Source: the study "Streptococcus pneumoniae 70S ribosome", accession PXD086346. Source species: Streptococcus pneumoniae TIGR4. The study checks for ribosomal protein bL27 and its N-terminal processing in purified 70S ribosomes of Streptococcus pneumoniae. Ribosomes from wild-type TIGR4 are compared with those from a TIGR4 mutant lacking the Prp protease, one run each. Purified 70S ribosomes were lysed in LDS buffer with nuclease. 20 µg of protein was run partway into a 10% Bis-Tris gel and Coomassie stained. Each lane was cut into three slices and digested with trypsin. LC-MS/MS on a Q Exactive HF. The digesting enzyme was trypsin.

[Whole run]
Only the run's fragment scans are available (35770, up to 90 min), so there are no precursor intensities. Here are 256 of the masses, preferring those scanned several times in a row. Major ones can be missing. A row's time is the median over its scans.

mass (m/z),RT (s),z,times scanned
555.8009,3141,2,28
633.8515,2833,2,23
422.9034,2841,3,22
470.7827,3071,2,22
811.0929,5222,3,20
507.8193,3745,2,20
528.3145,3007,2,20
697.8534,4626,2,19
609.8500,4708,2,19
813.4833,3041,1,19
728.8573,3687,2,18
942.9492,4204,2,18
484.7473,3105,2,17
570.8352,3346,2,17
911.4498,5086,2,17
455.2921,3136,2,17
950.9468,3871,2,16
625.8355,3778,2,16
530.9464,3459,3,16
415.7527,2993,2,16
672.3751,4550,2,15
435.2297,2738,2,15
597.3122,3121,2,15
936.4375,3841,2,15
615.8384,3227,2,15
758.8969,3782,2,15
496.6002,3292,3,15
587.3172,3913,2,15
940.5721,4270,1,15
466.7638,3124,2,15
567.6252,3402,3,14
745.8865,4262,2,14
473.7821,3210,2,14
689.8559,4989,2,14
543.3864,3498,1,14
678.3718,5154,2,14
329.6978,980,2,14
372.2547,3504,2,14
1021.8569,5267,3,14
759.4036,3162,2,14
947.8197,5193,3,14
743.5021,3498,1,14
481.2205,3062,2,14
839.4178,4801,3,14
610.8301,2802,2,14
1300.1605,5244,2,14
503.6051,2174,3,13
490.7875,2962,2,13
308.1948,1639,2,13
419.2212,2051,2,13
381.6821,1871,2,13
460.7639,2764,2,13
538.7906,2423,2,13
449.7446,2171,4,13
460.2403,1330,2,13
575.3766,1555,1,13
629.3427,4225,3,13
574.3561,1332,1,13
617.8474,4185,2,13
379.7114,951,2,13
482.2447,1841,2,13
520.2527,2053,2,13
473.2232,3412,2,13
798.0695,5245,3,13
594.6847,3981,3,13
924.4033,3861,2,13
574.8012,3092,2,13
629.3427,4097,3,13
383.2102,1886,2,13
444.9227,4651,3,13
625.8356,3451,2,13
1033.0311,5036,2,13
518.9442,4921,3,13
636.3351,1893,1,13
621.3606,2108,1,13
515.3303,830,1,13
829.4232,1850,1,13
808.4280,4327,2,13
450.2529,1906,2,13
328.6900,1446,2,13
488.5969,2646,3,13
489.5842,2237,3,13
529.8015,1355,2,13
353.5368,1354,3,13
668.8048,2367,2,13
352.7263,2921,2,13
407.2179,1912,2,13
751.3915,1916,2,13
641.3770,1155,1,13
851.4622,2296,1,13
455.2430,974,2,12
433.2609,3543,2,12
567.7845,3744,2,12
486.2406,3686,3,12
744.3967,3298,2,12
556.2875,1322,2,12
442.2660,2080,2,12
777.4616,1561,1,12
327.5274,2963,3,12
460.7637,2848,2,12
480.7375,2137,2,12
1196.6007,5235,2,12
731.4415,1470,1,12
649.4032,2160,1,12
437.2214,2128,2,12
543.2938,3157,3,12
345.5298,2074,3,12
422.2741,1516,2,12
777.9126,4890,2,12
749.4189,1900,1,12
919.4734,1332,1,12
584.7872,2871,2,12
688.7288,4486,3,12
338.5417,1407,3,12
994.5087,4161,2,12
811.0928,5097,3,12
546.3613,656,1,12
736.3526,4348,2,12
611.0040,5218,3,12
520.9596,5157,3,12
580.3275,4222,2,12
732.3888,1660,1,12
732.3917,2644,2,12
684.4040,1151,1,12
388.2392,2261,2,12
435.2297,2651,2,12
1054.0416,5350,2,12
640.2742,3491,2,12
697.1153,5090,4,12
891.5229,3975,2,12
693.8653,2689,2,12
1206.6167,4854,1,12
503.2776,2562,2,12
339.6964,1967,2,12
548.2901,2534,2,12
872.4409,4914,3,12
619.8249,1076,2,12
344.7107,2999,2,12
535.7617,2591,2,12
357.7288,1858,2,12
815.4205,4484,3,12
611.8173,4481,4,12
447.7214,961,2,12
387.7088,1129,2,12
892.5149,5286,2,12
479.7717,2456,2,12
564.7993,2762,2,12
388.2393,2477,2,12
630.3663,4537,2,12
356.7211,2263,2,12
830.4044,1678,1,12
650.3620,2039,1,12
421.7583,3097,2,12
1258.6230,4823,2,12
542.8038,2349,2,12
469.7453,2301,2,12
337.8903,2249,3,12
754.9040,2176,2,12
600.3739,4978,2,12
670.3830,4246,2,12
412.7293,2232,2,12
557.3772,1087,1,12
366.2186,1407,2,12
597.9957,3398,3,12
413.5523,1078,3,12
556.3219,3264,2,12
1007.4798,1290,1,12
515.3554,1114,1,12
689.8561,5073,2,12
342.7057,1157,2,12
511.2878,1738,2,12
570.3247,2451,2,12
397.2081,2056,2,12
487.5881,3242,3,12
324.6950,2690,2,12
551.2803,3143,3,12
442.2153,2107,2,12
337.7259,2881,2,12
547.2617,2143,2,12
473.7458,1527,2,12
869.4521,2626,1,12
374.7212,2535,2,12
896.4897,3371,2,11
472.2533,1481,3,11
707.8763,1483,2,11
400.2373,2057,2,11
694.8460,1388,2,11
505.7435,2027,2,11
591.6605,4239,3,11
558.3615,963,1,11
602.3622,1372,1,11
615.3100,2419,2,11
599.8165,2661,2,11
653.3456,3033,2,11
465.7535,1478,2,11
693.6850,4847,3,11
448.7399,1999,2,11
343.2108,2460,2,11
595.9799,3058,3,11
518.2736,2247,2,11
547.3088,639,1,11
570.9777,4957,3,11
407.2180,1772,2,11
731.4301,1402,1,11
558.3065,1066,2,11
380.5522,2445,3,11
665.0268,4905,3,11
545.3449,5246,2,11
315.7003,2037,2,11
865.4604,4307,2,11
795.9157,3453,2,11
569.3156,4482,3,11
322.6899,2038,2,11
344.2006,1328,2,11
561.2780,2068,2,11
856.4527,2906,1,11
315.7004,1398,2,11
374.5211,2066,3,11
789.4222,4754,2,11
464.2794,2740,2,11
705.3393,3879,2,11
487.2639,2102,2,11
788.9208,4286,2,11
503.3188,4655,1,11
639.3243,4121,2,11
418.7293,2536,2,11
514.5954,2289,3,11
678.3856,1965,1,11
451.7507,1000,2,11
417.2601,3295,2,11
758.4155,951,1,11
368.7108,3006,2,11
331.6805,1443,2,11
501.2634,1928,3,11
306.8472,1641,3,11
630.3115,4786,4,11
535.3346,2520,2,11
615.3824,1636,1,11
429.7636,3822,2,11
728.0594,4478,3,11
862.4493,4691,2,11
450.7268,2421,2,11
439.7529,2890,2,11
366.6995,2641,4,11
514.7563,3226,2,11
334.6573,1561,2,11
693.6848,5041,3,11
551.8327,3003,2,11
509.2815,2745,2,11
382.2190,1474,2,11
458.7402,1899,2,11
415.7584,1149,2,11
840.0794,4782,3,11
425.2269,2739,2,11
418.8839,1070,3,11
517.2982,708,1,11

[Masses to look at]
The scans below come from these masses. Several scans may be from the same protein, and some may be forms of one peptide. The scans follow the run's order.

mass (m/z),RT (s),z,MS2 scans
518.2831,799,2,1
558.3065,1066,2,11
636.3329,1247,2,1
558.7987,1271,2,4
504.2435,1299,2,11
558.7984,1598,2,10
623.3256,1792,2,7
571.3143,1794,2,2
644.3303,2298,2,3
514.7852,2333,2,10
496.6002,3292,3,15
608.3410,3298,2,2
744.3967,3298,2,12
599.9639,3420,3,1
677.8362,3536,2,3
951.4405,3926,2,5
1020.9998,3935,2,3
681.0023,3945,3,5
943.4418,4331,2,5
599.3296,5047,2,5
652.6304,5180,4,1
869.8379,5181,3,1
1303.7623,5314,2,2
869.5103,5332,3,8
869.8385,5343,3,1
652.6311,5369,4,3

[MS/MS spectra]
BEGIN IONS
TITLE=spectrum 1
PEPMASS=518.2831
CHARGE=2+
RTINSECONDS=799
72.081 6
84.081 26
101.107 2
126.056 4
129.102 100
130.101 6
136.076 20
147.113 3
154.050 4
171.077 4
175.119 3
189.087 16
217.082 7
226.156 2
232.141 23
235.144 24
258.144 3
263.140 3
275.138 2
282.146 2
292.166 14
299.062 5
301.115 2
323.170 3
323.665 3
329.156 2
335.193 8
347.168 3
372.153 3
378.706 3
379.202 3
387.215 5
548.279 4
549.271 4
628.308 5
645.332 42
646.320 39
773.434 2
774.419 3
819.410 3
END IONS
Match: VYKPTTNGR - firm
Protein: Large ribosomal subunit protein uL2 (rplB, Q97SV2)
Peak labels: y_1 175.119; y_2 232.141; y_5 548.279; y_6 645.332; y_6²⁺ 323.170; y_7 773.434; y_7²⁺ 387.215; b_2 263.140; y_3-NH3 329.156; y_6-NH3 628.308; y_7-NH3²⁺ 378.706; a_2 235.144; V immonium 72.081; K-NH3 immonium 84.081; K immonium 101.107; Y immonium 136.076

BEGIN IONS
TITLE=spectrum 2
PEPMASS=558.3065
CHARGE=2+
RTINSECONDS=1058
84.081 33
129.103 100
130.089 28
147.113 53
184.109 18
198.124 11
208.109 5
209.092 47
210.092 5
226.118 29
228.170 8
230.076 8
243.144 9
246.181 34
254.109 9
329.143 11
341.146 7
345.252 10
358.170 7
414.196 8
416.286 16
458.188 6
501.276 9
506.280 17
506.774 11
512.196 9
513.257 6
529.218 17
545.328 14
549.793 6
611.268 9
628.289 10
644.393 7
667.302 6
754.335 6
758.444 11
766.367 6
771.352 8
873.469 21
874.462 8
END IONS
Match: NKDNVEAVVK - firm
Protein: Large ribosomal subunit protein uL2 (rplB, Q97SV2)
Peak labels: y_1 147.113; y_2 246.181; y_3 345.252; y_4 416.286; y_5 545.328; y_6 644.393; y_7 758.444; y_8 873.469; y_9²⁺ 501.276; b_2 243.144; b_3 358.170; b_7 771.352; y_1-H2O 129.103; y_1-NH3 130.089; y_2-H2O 228.170; b_2-NH3 226.118; b_3-NH3 341.146; b_7-NH3 754.335; precursor-NH3²⁺ 549.793; DN internal 230.076; DNV internal 329.143; NVEA internal 414.196; DNVE internal 458.188; K-NH3 immonium 84.081

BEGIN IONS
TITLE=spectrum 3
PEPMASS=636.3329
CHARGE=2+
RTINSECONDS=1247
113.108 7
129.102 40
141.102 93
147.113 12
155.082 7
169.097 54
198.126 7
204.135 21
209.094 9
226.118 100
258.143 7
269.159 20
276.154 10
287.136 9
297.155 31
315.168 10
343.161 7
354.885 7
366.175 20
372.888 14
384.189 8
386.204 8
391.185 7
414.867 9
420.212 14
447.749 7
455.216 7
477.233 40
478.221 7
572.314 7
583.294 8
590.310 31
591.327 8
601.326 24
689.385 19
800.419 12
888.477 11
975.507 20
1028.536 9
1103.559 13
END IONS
Match: [+26.0157]-AAGASAQVLGSEGK - good
Protein: Large ribosomal subunit protein uL2 (rplB, Q97SV2)
Peak labels: y_1 147.113; y_2 204.135; y_4 420.212; y_5 477.233; y_6 590.310; y_7 689.385; y_9 888.477; y_10 975.507; y_12 1103.559; b_2 169.097; b_3 226.118; b_4 297.155; b_5 384.189; b_6 455.216; b_7 583.294; y_1-H2O 129.102; y_3-H2O 315.168; y_6-H2O 572.314; y_8-NH3 800.419; y_11-H2O 1028.536; b_5-H2O 366.175; a_2 141.102; a_3 198.126; a_4 269.159; LGS internal 258.143; SAQ internal 287.136; SAQV internal 386.204

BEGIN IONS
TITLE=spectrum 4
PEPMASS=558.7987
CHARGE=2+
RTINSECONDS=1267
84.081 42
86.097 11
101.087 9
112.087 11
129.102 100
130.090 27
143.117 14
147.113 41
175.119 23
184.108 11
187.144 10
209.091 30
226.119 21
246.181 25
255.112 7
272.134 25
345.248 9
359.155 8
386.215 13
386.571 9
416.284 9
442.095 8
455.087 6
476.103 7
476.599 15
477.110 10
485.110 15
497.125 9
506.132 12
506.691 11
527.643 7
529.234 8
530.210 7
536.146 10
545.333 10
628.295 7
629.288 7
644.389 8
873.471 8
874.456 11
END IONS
Compared with scan 2, this peptide measures about 0.98 Da heavier. Shared peaks include that scan's y_1, y_2, y_3, y_4, y_5, y_6 and y_8. Shifted by that mass: scan 2's b_3 to 359.155.
Match: N[+0.9840]KDNVEAVVK - fair; NKDN[+0.9840]VEAVVK - speculative
Positional isomers that this scan does not fully resolve.
Protein: Large ribosomal subunit protein uL2 (rplB, Q97SV2)
Peak labels under the best match: y_1 147.113; y_2 246.181; y_3 345.248; y_4 416.284; y_5 545.333; y_6 644.389; y_8 873.471; b_3 359.155; y_1-H2O 129.102; b_2-H2O 226.119; K-NH3 immonium 84.081

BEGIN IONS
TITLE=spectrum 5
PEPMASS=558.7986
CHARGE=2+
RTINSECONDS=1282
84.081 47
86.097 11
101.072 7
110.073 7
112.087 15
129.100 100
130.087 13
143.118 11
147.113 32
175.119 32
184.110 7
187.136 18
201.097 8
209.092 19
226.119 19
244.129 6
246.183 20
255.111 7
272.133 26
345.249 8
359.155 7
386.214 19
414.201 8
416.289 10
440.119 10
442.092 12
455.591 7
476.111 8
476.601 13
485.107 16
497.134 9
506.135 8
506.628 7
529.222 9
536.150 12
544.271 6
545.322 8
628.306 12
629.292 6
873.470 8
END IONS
Against scan 2, the neutral mass is about 0.98 Da heavier. Recurring here: that scan's y_1, y_2, y_3, y_4, y_5 and y_8. Shifted by that mass: that scan's b_2 to 244.129, b_3 to 359.155.
Match: N[+0.9840]KDNVEAVVK - firm
Protein: Large ribosomal subunit protein uL2 (rplB, Q97SV2)
Peak labels: y_1 147.113; y_2 246.183; y_3 345.249; y_4 416.289; y_5 545.322; y_8 873.470; b_2 244.129; b_3 359.155; y_1-NH3 130.087; b_2-H2O 226.119; NVEA internal 414.201; K-NH3 immonium 84.081

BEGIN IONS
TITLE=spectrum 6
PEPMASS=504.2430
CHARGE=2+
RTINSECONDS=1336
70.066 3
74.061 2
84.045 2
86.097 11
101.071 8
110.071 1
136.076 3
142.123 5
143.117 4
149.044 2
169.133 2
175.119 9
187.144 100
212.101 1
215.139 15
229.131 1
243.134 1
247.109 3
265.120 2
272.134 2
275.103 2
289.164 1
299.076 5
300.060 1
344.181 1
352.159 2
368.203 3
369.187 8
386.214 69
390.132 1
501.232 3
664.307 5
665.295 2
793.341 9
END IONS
Match: TIEYDPNR - firm
Protein: Large ribosomal subunit protein uL2 (rplB, Q97SV2)
Peak labels: y_1 175.119; y_2 289.164; y_3 386.214; y_4 501.232; y_5 664.307; y_6 793.341; b_2 215.139; b_3 344.181; y_2-NH3 272.134; y_3-H2O 368.203; y_3-NH3 369.187; a_1 74.061; a_2 187.144; PN internal 212.101; IE internal 243.134; P immonium 70.066; E-H2O immonium 84.045; L/I immonium 86.097; Y immonium 136.076

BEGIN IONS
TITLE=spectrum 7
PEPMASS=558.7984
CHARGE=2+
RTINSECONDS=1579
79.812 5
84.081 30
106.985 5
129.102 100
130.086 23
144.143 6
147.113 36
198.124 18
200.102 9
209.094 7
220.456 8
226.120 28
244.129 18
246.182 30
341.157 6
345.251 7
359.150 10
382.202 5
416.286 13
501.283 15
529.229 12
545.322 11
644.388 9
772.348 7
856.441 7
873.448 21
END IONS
Same precursor as scan 5, but 5 min later. The peaks in common include that scan's b_2, b_3, y_1, y_2, y_3, y_4 and y_5.
Match: N[+0.9840]KDNVEAVVK - firm
Protein: Large ribosomal subunit protein uL2 (rplB, Q97SV2)
Peak labels: y_1 147.113; y_2 246.182; y_3 345.251; y_4 416.286; y_5 545.322; y_6 644.388; y_9²⁺ 501.283; b_2 244.129; b_3 359.150; b_7 772.348; y_1-H2O 129.102; y_1-NH3 130.086; y_8-NH3 856.441; b_2-H2O 226.120; K-NH3 immonium 84.081

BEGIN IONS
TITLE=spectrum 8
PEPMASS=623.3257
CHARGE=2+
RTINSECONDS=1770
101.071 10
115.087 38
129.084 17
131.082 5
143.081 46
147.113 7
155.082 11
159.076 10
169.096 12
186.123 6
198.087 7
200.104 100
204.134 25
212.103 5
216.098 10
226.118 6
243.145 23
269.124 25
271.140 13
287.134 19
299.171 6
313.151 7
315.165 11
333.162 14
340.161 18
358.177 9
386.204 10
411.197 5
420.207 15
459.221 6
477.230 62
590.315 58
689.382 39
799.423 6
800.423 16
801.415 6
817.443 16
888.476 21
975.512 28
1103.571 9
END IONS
Against scan 3, the neutral mass is about 26.01 Da lighter. The peaks in common include that scan's y_2, y_4, y_5, y_6, y_7, y_9, y_10 and y_12. Moved by the same mass: that scan's b_2 to 143.081, b_3 to 200.104, b_4 to 271.140.
Match: AAGASAQVLGSEGK - firm
Protein: Large ribosomal subunit protein uL2 (rplB, Q97SV2)
Peak labels: y_1 147.113; y_2 204.134; y_4 420.207; y_5 477.230; y_6 590.315; y_7 689.382; y_8 817.443; y_9 888.476; y_10 975.512; y_12 1103.571; b_2 143.081; b_3 200.104; b_4 271.140; y_2-H2O 186.123; y_3-H2O 315.165; y_5-H2O 459.221; y_8-NH3 800.423; b_5-H2O 340.161; b_6-H2O 411.197; a_2 115.087; a_4 243.145; AS-CO internal 131.082; AS internal 159.076; GAS-H2O internal 198.087; GAS internal 216.098; SAQ-H2O internal 269.124; SAQ internal 287.134; AQV internal 299.171; SAQV internal 386.204; Q immonium 101.071

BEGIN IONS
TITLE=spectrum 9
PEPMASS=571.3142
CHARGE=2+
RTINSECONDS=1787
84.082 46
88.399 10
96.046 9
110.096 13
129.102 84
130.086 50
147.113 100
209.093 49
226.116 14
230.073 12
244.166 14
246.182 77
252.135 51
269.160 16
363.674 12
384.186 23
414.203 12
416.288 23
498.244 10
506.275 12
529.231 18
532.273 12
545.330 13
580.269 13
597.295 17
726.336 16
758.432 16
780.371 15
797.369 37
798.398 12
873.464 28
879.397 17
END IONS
Compared with scan 2, this peptide measures about 26.02 Da heavier. The peaks in common include that scan's y_1, y_2, y_4, y_5, y_7 and y_8. Moved by the same mass: scan 2's b_2 to 269.160, b_3 to 384.186, b_7 to 797.369.
Match: [+26.0157]-NKDNVEAVVK - good
Protein: Large ribosomal subunit protein uL2 (rplB, Q97SV2)
Peak labels: y_1 147.113; y_2 246.182; y_4 416.288; y_5 545.330; y_7 758.432; y_8 873.464; b_2 269.160; b_3 384.186; b_5 597.295; b_6 726.336; b_6²⁺ 363.674; b_7 797.369; y_1-H2O 129.102; y_1-NH3 130.086; b_2-NH3 252.135; b_5-NH3 580.269; K-NH3 immonium 84.082

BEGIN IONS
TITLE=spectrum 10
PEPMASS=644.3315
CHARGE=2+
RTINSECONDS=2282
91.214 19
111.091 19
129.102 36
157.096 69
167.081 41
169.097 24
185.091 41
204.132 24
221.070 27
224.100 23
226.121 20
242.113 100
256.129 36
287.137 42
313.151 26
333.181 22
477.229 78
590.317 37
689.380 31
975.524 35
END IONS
Relative to scan 8, the neutral mass is about 42.01 Da heavier. Shared peaks include scan 8's y_2, y_5, y_6, y_7 and y_10. Moved by the same mass: scan 8's b_2 to 185.091, b_3 to 242.113, b_4 to 313.151.
Match: [+42.0106]-AAGASAQVLGSEGK - good
Protein: Large ribosomal subunit protein uL2 (rplB, Q97SV2)
Peak labels: y_2 204.132; y_3 333.181; y_5 477.229; y_6 590.317; y_7 689.380; y_10 975.524; b_2 185.091; b_3 242.113; b_4 313.151; y_1-H2O 129.102; b_2-H2O 167.081; b_3-H2O 224.100; a_2 157.096; SAQ internal 287.137

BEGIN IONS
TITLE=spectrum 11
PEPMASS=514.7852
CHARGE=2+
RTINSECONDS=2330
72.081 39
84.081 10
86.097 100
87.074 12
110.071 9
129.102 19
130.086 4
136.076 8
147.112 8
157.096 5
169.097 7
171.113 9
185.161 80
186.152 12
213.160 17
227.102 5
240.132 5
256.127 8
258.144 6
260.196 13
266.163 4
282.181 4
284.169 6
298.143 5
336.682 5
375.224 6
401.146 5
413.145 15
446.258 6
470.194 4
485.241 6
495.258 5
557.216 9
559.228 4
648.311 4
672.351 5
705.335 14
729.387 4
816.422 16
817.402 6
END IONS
Match: IVSGPEADIK - firm
Protein: Large ribosomal subunit protein uL2 (rplB, Q97SV2)
Peak labels: y_1 147.112; y_2 260.196; y_3 375.224; y_4 446.258; y_6 672.351; y_6²⁺ 336.682; y_7 729.387; y_8 816.422; b_2 213.160; y_1-H2O 129.102; y_1-NH3 130.086; b_3-H2O 282.181; a_2 185.161; PE internal 227.102; PEA internal 298.143; V immonium 72.081; K-NH3 immonium 84.081; L/I immonium 86.097

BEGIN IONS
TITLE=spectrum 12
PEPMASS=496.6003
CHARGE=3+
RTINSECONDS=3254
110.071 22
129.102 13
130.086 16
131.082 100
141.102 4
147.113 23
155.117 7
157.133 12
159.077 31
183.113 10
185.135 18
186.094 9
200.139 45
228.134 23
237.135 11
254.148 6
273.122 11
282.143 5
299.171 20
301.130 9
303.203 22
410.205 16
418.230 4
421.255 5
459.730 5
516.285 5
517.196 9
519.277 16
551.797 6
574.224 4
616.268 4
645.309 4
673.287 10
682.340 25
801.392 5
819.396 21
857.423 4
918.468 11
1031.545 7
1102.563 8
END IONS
Match: SANIALVHYTDGVK - firm
Protein: Large ribosomal subunit protein uL2 (rplB, Q97SV2)
Peak labels: y_1 147.113; y_3 303.203; y_4 418.230; y_5 519.277; y_6 682.340; y_7 819.396; y_7²⁺ 410.205; y_8 918.468; y_8²⁺ 459.730; y_9 1031.545; y_9²⁺ 516.285; y_10²⁺ 551.797; b_2 159.077; b_3 273.122; y_1-H2O 129.102; y_1-NH3 130.086; y_7-H2O 801.392; a_2 131.082; NI-CO internal 200.139; NI internal 228.134; VH internal 237.135; ANI internal 299.171; HY internal 301.130; ALVH internal 421.255; H immonium 110.071

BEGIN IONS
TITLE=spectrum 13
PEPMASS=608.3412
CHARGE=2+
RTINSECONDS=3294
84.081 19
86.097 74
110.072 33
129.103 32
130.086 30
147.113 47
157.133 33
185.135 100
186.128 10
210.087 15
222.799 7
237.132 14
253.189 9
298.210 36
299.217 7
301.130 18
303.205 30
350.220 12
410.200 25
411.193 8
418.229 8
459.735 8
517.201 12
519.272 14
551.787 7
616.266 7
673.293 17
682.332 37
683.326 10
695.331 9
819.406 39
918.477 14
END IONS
Against scan 12, the neutral mass is about 272.11 Da lighter. Recurring here: that scan's y_4, y_5, y_6, y_7, y_7²⁺, y_8, y_8²⁺ and y_10²⁺.
Match: IALVHYTDGVK - firm
Protein: Large ribosomal subunit protein uL2 (rplB, Q97SV2)
Peak labels: y_1 147.113; y_3 303.205; y_4 418.229; y_5 519.272; y_6 682.332; y_7 819.406; y_7²⁺ 410.200; y_8 918.477; y_8²⁺ 459.735; y_10²⁺ 551.787; b_3 298.210; y_1-H2O 129.103; y_1-NH3 130.086; a_2 157.133; VH internal 237.132; HY internal 301.130; HYTD internal 517.201; K-NH3 immonium 84.081; L/I immonium 86.097; H immonium 110.072

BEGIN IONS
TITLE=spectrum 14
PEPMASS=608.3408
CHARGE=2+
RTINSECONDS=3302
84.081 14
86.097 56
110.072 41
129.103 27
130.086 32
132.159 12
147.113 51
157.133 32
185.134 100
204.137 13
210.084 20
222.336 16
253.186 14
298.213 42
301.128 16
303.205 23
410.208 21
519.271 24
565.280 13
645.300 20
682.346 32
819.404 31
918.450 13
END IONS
Same precursor as scan 13 and at about the same time. The peaks in common include that scan's b_3, y_1, y_3, y_5, y_6, y_7 and y_7²⁺.
Match: IALVHYTDGVK - firm
Protein: Large ribosomal subunit protein uL2 (rplB, Q97SV2)
Peak labels: y_1 147.113; y_3 303.205; y_5 519.271; y_6 682.346; y_7 819.404; y_7²⁺ 410.208; y_8 918.450; b_3 298.213; y_1-H2O 129.103; y_1-NH3 130.086; a_2 157.133; K-NH3 immonium 84.081; L/I immonium 86.097; H immonium 110.072

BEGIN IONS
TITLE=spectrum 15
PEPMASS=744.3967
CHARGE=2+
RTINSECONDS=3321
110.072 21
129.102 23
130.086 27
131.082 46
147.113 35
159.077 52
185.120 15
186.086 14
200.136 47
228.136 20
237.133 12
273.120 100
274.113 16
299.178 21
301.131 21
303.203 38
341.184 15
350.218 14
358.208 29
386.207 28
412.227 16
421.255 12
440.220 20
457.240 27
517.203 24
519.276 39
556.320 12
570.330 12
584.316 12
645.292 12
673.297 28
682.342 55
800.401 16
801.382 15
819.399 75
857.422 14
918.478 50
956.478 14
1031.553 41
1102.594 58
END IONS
Same neutral mass as scan 12, at another charge. The peaks in common include that scan's b_3, y_1, y_3, y_5, y_6, y_7, y_8 and y_9.
Match: SANIALVHYTDGVK - firm
Protein: Large ribosomal subunit protein uL2 (rplB, Q97SV2)
Peak labels: y_1 147.113; y_3 303.203; y_5 519.276; y_6 682.342; y_7 819.399; y_8 918.478; y_9 1031.553; y_10 1102.594; b_2 159.077; b_3 273.120; b_4 386.207; b_5 457.240; b_6 570.330; y_1-H2O 129.102; y_1-NH3 130.086; y_7-H2O 801.382; b_5-NH3 440.220; a_2 131.082; a_4 358.208; AN internal 186.086; NI internal 228.136; VH internal 237.133; HY internal 301.131; LVH internal 350.218; ALVH internal 421.255; HYTD internal 517.203; H immonium 110.072

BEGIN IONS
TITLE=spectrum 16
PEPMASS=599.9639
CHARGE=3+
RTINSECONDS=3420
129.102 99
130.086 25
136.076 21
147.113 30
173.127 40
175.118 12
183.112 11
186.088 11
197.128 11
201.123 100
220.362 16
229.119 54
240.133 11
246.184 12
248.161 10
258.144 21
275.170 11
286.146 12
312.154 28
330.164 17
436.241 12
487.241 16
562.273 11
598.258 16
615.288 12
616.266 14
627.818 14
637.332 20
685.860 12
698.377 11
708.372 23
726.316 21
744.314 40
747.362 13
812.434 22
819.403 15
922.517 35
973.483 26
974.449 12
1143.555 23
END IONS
Match: EASRGDQIENAAYFVK - tentative; EASRGDQLENAAYFVK - tentative
I/L variants: identical fragment masses.
Protein: UDP-N-acetylglucosamine--N-acetylmuramyl-(pentapeptide) pyrophosphoryl-undecaprenol N-acetylglucosamine transferase (murG, P0CB60)
Peak labels under the best match: y_1 147.113; y_2 246.184; y_3²⁺ 197.128; y_6 698.377; y_7 812.434; b_6 616.266; b_7 744.314; y_1-H2O 129.102; y_1-NH3 130.086; y_13-NH3²⁺ 747.362; b_6-H2O 598.258; b_7-H2O 726.316; Y immonium 136.076

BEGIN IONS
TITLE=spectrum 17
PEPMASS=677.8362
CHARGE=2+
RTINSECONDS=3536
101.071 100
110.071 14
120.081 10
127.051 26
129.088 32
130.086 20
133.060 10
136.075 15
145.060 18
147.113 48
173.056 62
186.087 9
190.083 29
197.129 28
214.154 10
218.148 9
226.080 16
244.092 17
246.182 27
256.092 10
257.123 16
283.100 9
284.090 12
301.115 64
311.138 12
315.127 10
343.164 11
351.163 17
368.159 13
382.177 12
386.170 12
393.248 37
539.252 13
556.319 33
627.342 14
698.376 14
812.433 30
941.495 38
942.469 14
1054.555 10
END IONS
Match: GDQIENAAYFVK - tentative; GDQLENAAYFVK - tentative
I/L variants: identical fragment masses.
Protein: UDP-N-acetylglucosamine--N-acetylmuramyl-(pentapeptide) pyrophosphoryl-undecaprenol N-acetylglucosamine transferase (murG, P0CB60)
Peak labels under the best match: y_1 147.113; y_2 246.182; y_3 393.248; y_4 556.319; y_5 627.342; y_6 698.376; y_7 812.433; y_9 1054.555; b_2 173.056; b_3 301.115; y_1-NH3 130.086; b_3-H2O 283.100; b_3-NH3 284.090; a_2 145.060; NA internal 186.087; DQ internal 244.092; NAA internal 257.123; YF internal 311.138; AYF internal 382.177; ENAA internal 386.170; Q immonium 101.071; F immonium 120.081; Y immonium 136.075

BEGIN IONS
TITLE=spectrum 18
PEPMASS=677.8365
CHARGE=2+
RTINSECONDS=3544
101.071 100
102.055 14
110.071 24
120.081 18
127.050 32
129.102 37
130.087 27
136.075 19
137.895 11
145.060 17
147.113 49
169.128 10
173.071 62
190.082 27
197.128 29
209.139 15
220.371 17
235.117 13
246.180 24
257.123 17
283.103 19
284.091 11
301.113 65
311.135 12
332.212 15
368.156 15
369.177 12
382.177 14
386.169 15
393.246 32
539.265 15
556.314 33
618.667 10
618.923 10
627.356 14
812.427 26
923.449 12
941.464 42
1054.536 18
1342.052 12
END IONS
Match: GDQIENAAYFVK - tentative; GDQLENAAYFVK - tentative
I/L variants: identical fragment masses.
Protein: UDP-N-acetylglucosamine--N-acetylmuramyl-(pentapeptide) pyrophosphoryl-undecaprenol N-acetylglucosamine transferase (murG, P0CB60)
Peak labels under the best match: y_1 147.113; y_2 246.180; y_3 393.246; y_4 556.314; y_5 627.356; y_7 812.427; y_8 941.464; y_9 1054.536; b_3 301.113; y_1-H2O 129.102; y_1-NH3 130.087; y_8-H2O 923.449; b_3-H2O 283.103; b_3-NH3 284.091; a_2 145.060; NAA internal 257.123; AYF internal 382.177; Q immonium 101.071; E immonium 102.055; F immonium 120.081; Y immonium 136.075

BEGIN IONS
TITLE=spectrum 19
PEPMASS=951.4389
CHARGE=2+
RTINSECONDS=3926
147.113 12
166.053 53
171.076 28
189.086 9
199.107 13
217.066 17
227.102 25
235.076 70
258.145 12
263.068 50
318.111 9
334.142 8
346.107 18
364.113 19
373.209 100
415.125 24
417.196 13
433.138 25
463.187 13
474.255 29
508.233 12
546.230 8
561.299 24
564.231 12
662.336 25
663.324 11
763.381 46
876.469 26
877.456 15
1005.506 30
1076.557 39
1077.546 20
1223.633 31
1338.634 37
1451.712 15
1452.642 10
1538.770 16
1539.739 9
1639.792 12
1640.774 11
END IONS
Match: N[+0.9840]M[+15.9949]TSLDFAEITTSTPEK - firm
Protein: Large ribosomal subunit protein uL2 (rplB, Q97SV2)
Peak labels: y_1 147.113; y_3 373.209; y_4 474.255; y_5 561.299; y_6 662.336; y_7 763.381; y_8 876.469; y_9 1005.506; y_10 1076.557; y_11 1223.633; y_12 1338.634; y_13 1451.712; y_14 1538.770; y_15 1639.792; b_2 263.068; b_3 364.113; b_5 564.231; y_2-H2O 258.145; b_3-H2O 346.107; b_4-H2O 433.138; b_5-H2O 546.230; a_2 235.076; TS-H2O internal 171.076; TS internal 189.086; TP internal 199.107; PE internal 227.102; DFA internal 334.142; TSLD internal 417.196

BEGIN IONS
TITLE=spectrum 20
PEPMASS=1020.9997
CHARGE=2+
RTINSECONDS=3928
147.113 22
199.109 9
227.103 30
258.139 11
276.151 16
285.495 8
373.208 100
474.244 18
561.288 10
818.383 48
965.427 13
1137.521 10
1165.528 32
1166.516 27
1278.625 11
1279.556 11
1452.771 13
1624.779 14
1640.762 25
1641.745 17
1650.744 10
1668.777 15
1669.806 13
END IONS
Relative to scan 19, the neutral mass is about 139.12 Da heavier. Recurring here: scan 19's y_1, y_3 and y_5.
Match: RNMTSLDFAEITTSTPEK - good
Protein: Large ribosomal subunit protein uL2 (rplB, Q97SV2)
Peak labels: y_1 147.113; y_2 276.151; y_3 373.208; y_5 561.288; b_7 818.383; b_10 1165.528; b_11 1278.625; b_15 1668.777; TP internal 199.109; PE internal 227.103

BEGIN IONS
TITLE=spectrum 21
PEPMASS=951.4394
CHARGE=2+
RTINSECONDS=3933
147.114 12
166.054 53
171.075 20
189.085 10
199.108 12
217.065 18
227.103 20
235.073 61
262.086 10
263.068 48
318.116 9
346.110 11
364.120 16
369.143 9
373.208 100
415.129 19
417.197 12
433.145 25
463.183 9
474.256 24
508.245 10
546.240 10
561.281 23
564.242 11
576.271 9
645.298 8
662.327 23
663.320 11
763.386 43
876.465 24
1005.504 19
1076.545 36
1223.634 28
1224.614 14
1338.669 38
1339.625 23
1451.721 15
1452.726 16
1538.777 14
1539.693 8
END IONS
The same precursor as scan 19 and at about the same time. Shared peaks include that scan's y_6, y_7, y_8, y_9, y_10, y_11, y_13 and y_14.
Match: N[+0.9840]M[+15.9949]TSLDFAEITTSTPEK - firm
Protein: Large ribosomal subunit protein uL2 (rplB, Q97SV2)
Peak labels: y_1 147.114; y_3 373.208; y_4 474.256; y_5 561.281; y_6 662.327; y_7 763.386; y_8 876.465; y_9 1005.504; y_10 1076.545; y_11 1223.634; y_13 1451.721; y_14 1538.777; b_2 263.068; b_3 364.120; b_5 564.242; y_6-NH3 645.298; b_3-H2O 346.110; b_4-H2O 433.145; a_2 235.073; TS-H2O internal 171.075; TS internal 189.085; TP internal 199.108; PE internal 227.103; TSLD internal 417.197; DFAE internal 463.183; y_13 isotope 1452.726

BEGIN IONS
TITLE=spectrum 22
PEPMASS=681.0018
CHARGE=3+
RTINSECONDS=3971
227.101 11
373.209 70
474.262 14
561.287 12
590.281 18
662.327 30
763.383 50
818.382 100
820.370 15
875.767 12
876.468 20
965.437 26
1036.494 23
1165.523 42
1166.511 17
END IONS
The same neutral mass as scan 20, in a different charge state. Shared peaks include scan 20's b_7, b_10, y_3 and y_5.
Match: RNMTSLDFAEITTSTPEK - firm
Protein: Large ribosomal subunit protein uL2 (rplB, Q97SV2)
Peak labels: y_3 373.209; y_4 474.262; y_5 561.287; y_6 662.327; y_7 763.383; y_8 876.468; b_5 590.281; b_7 818.382; b_8 965.437; b_9 1036.494; b_10 1165.523; PE internal 227.101

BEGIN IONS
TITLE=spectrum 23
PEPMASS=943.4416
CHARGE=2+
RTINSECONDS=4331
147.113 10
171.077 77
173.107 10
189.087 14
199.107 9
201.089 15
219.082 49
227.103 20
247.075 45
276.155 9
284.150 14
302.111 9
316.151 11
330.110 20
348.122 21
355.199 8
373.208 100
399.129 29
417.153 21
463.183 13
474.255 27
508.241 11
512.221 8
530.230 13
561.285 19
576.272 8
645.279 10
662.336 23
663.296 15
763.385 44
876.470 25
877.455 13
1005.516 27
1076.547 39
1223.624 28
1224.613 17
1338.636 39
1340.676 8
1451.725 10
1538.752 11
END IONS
Against scan 19, the neutral mass is about 15.99 Da lighter. Shared peaks include that scan's y_7, y_8, y_9, y_10, y_11, y_12, y_13 and y_14. Shifted by that mass: scan 19's b_2 to 247.075, b_3 to 348.122.
Match: N[+0.9840]MTSLDFAEITTSTPEK - firm
Protein: Large ribosomal subunit protein uL2 (rplB, Q97SV2)
Peak labels: y_1 147.113; y_2 276.155; y_3 373.208; y_4 474.255; y_5 561.285; y_6 662.336; y_7 763.385; y_8 876.470; y_9 1005.516; y_10 1076.547; y_11 1223.624; y_12 1338.636; y_13 1451.725; y_14 1538.752; b_2 247.075; b_3 348.122; y_3-H2O 355.199; b_3-H2O 330.110; b_5-H2O 530.230; a_2 219.082; TS-H2O internal 171.077; TS internal 189.087; TP internal 199.107; PE internal 227.103; SLD internal 316.151; DFAE internal 463.183

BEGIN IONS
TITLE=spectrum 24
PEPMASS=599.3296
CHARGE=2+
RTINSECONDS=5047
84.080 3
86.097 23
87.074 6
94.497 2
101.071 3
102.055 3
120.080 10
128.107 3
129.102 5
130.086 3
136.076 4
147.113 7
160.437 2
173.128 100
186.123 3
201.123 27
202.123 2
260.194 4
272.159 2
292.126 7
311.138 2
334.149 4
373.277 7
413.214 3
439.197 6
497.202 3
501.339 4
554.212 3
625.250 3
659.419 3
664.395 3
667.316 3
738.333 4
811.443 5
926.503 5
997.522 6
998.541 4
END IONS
Match: SLADFYQLLK - firm
Protein: UDP-N-acetylglucosamine--N-acetylmuramyl-(pentapeptide) pyrophosphoryl-undecaprenol N-acetylglucosamine transferase (murG, P0CB60)
Peak labels: y_1 147.113; y_2 260.194; y_3 373.277; y_4 501.339; y_5 664.395; y_7 926.503; y_8 997.522; b_2 201.123; b_3 272.159; y_1-H2O 129.102; y_1-NH3 130.086; a_2 173.128; YQ internal 292.126; FY internal 311.138; FYQ internal 439.197; ADFY internal 497.202; K-NH3 immonium 84.080; L/I immonium 86.097; Q immonium 101.071; F immonium 120.080; Y immonium 136.076

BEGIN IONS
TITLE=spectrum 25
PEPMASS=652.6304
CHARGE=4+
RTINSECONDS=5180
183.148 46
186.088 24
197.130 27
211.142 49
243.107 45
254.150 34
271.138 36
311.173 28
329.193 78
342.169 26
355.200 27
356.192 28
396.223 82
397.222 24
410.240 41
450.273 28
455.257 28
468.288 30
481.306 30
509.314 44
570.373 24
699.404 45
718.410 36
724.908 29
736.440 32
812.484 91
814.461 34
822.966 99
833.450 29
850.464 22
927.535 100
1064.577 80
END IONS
Match: VGNALPLANIPVGTLIHN[+0.9840]IELKPGR - good
Protein: Large ribosomal subunit protein uL2 (rplB, Q97SV2)
Peak labels: y_3 329.193; y_5 570.373; y_6 699.404; y_7 812.484; y_8 927.535; y_9 1064.577; y_13²⁺ 724.908; y_15²⁺ 822.966; y_20³⁺ 718.410; b_3 271.138; b_4 342.169; b_5 455.257; b_8 736.440; b_9 850.464; y_15-NH3²⁺ 814.461; b_9-NH3 833.450; LP-CO internal 183.148; LP internal 211.142; GNA internal 243.107; PVG internal 254.150; GNAL internal 356.192; NALP internal 396.223

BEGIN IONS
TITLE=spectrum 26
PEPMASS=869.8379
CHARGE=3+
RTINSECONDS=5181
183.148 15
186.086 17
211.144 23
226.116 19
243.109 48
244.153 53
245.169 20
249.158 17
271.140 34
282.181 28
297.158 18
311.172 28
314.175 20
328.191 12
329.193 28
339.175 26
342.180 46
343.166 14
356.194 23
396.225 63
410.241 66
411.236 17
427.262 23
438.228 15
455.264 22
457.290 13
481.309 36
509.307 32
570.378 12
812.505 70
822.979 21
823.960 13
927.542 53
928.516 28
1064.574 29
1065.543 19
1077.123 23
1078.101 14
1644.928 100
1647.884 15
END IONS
Same neutral mass as scan 25, in a different charge state and at about the same time. Shared peaks include scan 25's b_3, b_5, y_3, y_5, y_8, y_9 and y_15²⁺.
Match: VGNALPLANIPVGTLIHN[+0.9840]IELKPGR - good
Protein: Large ribosomal subunit protein uL2 (rplB, Q97SV2)
Peak labels: y_3 329.193; y_4 457.290; y_5 570.378; y_7 812.505; y_8 927.542; y_9 1064.574; y_15 1644.928; y_15²⁺ 822.979; y_20²⁺ 1077.123; b_3 271.140; b_4 342.180; b_5 455.264; b_5-NH3 438.228; GNA internal 243.109; ALP internal 282.181; GNAL internal 356.194; NALP internal 396.225; PLANI internal 509.307

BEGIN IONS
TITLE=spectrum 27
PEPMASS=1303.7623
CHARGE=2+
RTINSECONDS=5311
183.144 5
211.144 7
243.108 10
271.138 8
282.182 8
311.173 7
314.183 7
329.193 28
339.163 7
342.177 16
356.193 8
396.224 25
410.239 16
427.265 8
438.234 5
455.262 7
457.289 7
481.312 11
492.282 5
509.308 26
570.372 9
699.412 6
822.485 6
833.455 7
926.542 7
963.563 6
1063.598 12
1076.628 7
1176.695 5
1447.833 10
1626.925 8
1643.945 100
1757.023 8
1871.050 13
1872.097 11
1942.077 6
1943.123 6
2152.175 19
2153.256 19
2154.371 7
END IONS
Against scan 26, this peptide measures about 0.98 Da lighter. The peaks in common include scan 26's b_3, b_4, b_5, y_3, y_4 and y_5. Moved by the same mass, divided by the ion's charge: scan 26's y_8 to 926.542, y_9 to 1063.598, y_15 to 1643.945, y_15²⁺ to 822.485, y_20²⁺ to 1076.628.
Match: VGNALPLANIPVGTLIHNIELKPGR - firm
Protein: Large ribosomal subunit protein uL2 (rplB, Q97SV2)
Peak labels: y_3 329.193; y_4 457.289; y_5 570.372; y_6 699.412; y_8 926.542; y_9 1063.598; y_10 1176.695; y_13 1447.833; y_15 1643.945; y_15²⁺ 822.485; y_16 1757.023; y_20²⁺ 1076.628; b_3 271.138; b_4 342.177; b_5 455.262; b_10 963.563; y_15-NH3 1626.925; b_5-NH3 438.234; b_9-NH3 833.455; a_4 314.183; a_5 427.265; LP internal 211.144; GNA internal 243.108; ALP internal 282.182; GNAL internal 356.193; NALP internal 396.224; PLANI internal 509.308

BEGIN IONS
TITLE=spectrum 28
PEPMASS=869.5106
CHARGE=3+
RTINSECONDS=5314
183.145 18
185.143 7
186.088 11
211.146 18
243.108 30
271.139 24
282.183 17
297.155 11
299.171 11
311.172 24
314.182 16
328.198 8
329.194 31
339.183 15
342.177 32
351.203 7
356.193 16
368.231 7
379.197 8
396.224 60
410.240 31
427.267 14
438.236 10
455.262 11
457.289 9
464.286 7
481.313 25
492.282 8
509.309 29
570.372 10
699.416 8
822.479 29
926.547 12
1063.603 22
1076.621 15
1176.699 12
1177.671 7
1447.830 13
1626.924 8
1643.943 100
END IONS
The same neutral mass as scan 27, at another charge and at about the same time. The peaks in common include that scan's y_6, y_8, y_9, y_10, y_13, y_15, y_15²⁺ and y_20²⁺.
Match: VGNALPLANIPVGTLIHNIELKPGR - firm
Protein: Large ribosomal subunit protein uL2 (rplB, Q97SV2)
Peak labels: y_3 329.194; y_4 457.289; y_5 570.372; y_6 699.416; y_8 926.547; y_9 1063.603; y_10 1176.699; y_13 1447.830; y_15 1643.943; y_15²⁺ 822.479; y_20²⁺ 1076.621; b_3 271.139; b_4 342.177; b_5 455.262; y_15-NH3 1626.924; b_5-NH3 438.236; a_4 314.182; a_5 427.267; NA internal 186.088; LP internal 211.146; GNA internal 243.108; ALP internal 282.183; NAL internal 299.171; GNAL internal 356.193; NALP internal 396.224; PLANI internal 509.309

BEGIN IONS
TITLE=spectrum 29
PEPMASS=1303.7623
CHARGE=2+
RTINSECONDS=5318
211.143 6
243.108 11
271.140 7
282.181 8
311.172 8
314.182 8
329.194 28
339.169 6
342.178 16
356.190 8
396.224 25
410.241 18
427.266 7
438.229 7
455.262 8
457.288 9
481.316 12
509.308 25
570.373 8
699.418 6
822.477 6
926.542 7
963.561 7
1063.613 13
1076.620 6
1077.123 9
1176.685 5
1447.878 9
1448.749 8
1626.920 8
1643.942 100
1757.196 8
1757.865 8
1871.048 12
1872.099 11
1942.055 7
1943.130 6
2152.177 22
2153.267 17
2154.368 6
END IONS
Same precursor as scan 27 and at about the same time. Recurring here: scan 27's y_4, y_5, y_6, y_8, y_9, y_10, y_15 and y_15²⁺.
Match: VGNALPLANIPVGTLIHNIELKPGR - good
Protein: Large ribosomal subunit protein uL2 (rplB, Q97SV2)
Peak labels: y_3 329.194; y_4 457.288; y_5 570.373; y_6 699.418; y_8 926.542; y_9 1063.613; y_10 1176.685; y_15 1643.942; y_15²⁺ 822.477; b_3 271.140; b_4 342.178; b_5 455.262; b_10 963.561; y_15-NH3 1626.920; b_5-NH3 438.229; a_4 314.182; a_5 427.266; LP internal 211.143; GNA internal 243.108; ALP internal 282.181; GNAL internal 356.190; NALP internal 396.224; PLANI internal 509.308

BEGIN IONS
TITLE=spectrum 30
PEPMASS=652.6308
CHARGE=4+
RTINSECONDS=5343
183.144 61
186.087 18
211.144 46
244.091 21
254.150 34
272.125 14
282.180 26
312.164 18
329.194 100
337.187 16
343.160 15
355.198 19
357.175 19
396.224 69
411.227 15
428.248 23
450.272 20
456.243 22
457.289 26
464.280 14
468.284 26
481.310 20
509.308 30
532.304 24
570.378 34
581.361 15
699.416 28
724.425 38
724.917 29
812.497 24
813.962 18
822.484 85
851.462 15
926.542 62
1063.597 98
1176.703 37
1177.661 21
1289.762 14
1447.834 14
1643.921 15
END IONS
The same precursor as scan 25, but 3 min later. A modification may sit on another residue here, which would move the fragments between the two sites. Shared peaks include scan 25's y_3, y_5, y_6 and y_7.
Match: VGN[+0.9840]ALPLANIPVGTLIHNIELKPGR - good
Protein: Large ribosomal subunit protein uL2 (rplB, Q97SV2)
Peak labels: y_3 329.194; y_4 457.289; y_5 570.378; y_6 699.416; y_7 812.497; y_8 926.542; y_9 1063.597; y_9²⁺ 532.304; y_9³⁺ 355.198; y_10 1176.703; y_11 1289.762; y_12³⁺ 464.280; y_13 1447.834; y_13²⁺ 724.425; y_15²⁺ 822.484; b_3 272.125; b_4 343.160; b_5 456.243; b_9 851.462; y_3-NH3 312.164; y_15-NH3²⁺ 813.962; a_5 428.248; AN internal 186.087; LP internal 211.144; GN[+0.9840]A internal 244.091; PVG internal 254.150; ALP internal 282.180; NIE internal 357.175; PLAN internal 396.224; ELKP internal 468.284; PLANI internal 509.308

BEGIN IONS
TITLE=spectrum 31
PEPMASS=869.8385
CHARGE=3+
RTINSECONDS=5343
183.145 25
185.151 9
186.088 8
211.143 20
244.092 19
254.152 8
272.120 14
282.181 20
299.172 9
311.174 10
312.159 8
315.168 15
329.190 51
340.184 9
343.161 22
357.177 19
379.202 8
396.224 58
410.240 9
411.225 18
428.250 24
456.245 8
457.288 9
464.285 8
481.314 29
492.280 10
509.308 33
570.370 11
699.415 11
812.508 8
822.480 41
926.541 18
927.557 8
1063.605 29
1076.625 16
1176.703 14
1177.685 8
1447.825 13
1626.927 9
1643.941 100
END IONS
Same neutral mass as scan 30, at another charge and at about the same time. Recurring here: scan 30's y_5, y_6, y_7, y_8, y_9, y_10, y_13 and y_15²⁺.
Match: VGN[+0.9840]ALPLANIPVGTLIHNIELKPGR - good
Protein: Large ribosomal subunit protein uL2 (rplB, Q97SV2)
Peak labels: y_3 329.190; y_4 457.288; y_5 570.370; y_6 699.415; y_7 812.508; y_8 926.541; y_9 1063.605; y_10 1176.703; y_13 1447.825; y_15 1643.941; y_15²⁺ 822.480; y_20²⁺ 1076.625; b_3 272.120; b_4 343.161; b_5 456.245; y_15-NH3 1626.927; a_4 315.168; a_5 428.250; AN internal 186.088; LP internal 211.143; GN[+0.9840]A internal 244.092; PVG internal 254.152; ALP internal 282.181; LAN internal 299.172; NIE internal 357.177; PLAN internal 396.224; PLANI internal 509.308

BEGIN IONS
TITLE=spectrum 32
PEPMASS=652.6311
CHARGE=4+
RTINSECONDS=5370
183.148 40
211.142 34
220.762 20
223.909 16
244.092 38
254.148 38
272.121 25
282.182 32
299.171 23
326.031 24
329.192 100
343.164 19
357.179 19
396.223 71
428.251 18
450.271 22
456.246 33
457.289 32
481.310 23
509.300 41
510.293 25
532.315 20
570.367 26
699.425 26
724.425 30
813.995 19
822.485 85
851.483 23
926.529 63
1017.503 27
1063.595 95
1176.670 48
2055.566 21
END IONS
Same precursor as scan 30 and at about the same time. Recurring here: that scan's y_3, y_4, y_5, y_6, y_8, y_9, y_13²⁺ and y_15²⁺.
Match: VGN[+0.9840]ALPLANIPVGTLIHNIELKPGR - good
Protein: Large ribosomal subunit protein uL2 (rplB, Q97SV2)
Peak labels: y_3 329.192; y_4 457.289; y_5 570.367; y_6 699.425; y_8 926.529; y_9 1063.595; y_10 1176.670; y_13²⁺ 724.425; y_15²⁺ 822.485; b_3 272.121; b_4 343.164; b_5 456.246; a_5 428.251; LP-CO internal 183.148; LP internal 211.142; GN[+0.9840]A internal 244.092; PVG internal 254.148; ALP internal 282.182; LAN internal 299.171; NIE internal 357.179; PLAN internal 396.223

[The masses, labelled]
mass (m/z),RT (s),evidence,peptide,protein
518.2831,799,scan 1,VYKPTTNGR,rplB
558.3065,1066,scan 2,NKDNVEAVVK,rplB
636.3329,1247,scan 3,[+26.0157]-AAGASAQVLGSEGK,rplB
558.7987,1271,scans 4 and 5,N[+0.9840]KDNVEAVVK,rplB
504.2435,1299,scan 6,TIEYDPNR,rplB
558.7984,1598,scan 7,N[+0.9840]KDNVEAVVK,rplB
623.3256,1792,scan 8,AAGASAQVLGSEGK,rplB
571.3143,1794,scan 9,[+26.0157]-NKDNVEAVVK,rplB
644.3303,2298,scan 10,[+42.0106]-AAGASAQVLGSEGK,rplB
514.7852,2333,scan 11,IVSGPEADIK,rplB
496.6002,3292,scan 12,SANIALVHYTDGVK,rplB
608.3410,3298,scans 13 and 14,IALVHYTDGVK,rplB
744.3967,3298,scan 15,SANIALVHYTDGVK,rplB
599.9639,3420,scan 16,EASRGDQIENAAYFVK (I or L uncertain),murG
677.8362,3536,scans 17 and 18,GDQIENAAYFVK (I or L uncertain),murG
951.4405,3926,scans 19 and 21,N[+0.9840]M[+15.9949]TSLDFAEITTSTPEK,rplB
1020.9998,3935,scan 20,RNMTSLDFAEITTSTPEK,rplB
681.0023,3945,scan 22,RNMTSLDFAEITTSTPEK,rplB
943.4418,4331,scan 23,N[+0.9840]MTSLDFAEITTSTPEK,rplB
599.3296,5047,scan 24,SLADFYQLLK,murG
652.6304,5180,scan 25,VGNALPLANIPVGTLIHN[+0.9840]IELKPGR,rplB
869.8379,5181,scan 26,VGNALPLANIPVGTLIHN[+0.9840]IELKPGR,rplB
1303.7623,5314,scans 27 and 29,VGNALPLANIPVGTLIHNIELKPGR,rplB
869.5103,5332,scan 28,VGNALPLANIPVGTLIHNIELKPGR,rplB
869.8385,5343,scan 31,VGN[+0.9840]ALPLANIPVGTLIHNIELKPGR,rplB
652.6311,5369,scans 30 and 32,VGN[+0.9840]ALPLANIPVGTLIHNIELKPGR,rplB

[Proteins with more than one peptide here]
- Scans 1, 2, 3, 4, 5, 6, 7, 8, 9, 10, 11, 12, 13, 14, 15, 19, 20, 21, 22, 23, 25, 26, 27, 28, 29, 30, 31 and 32: 10 peptides of Large ribosomal subunit protein uL2 (rplB, Q97SV2). These scans cover residues 5-31, 70-101, 116-150 and 157-170 of its 277 residues.
- Scans 16, 17, 18 and 24: 3 peptides of UDP-N-acetylglucosamine--N-acetylmuramyl-(pentapeptide) pyrophosphoryl-undecaprenol N-acetylglucosamine transferase (murG, P0CB60). These scans cover residues 281-296 and 339-348 of its 352 residues.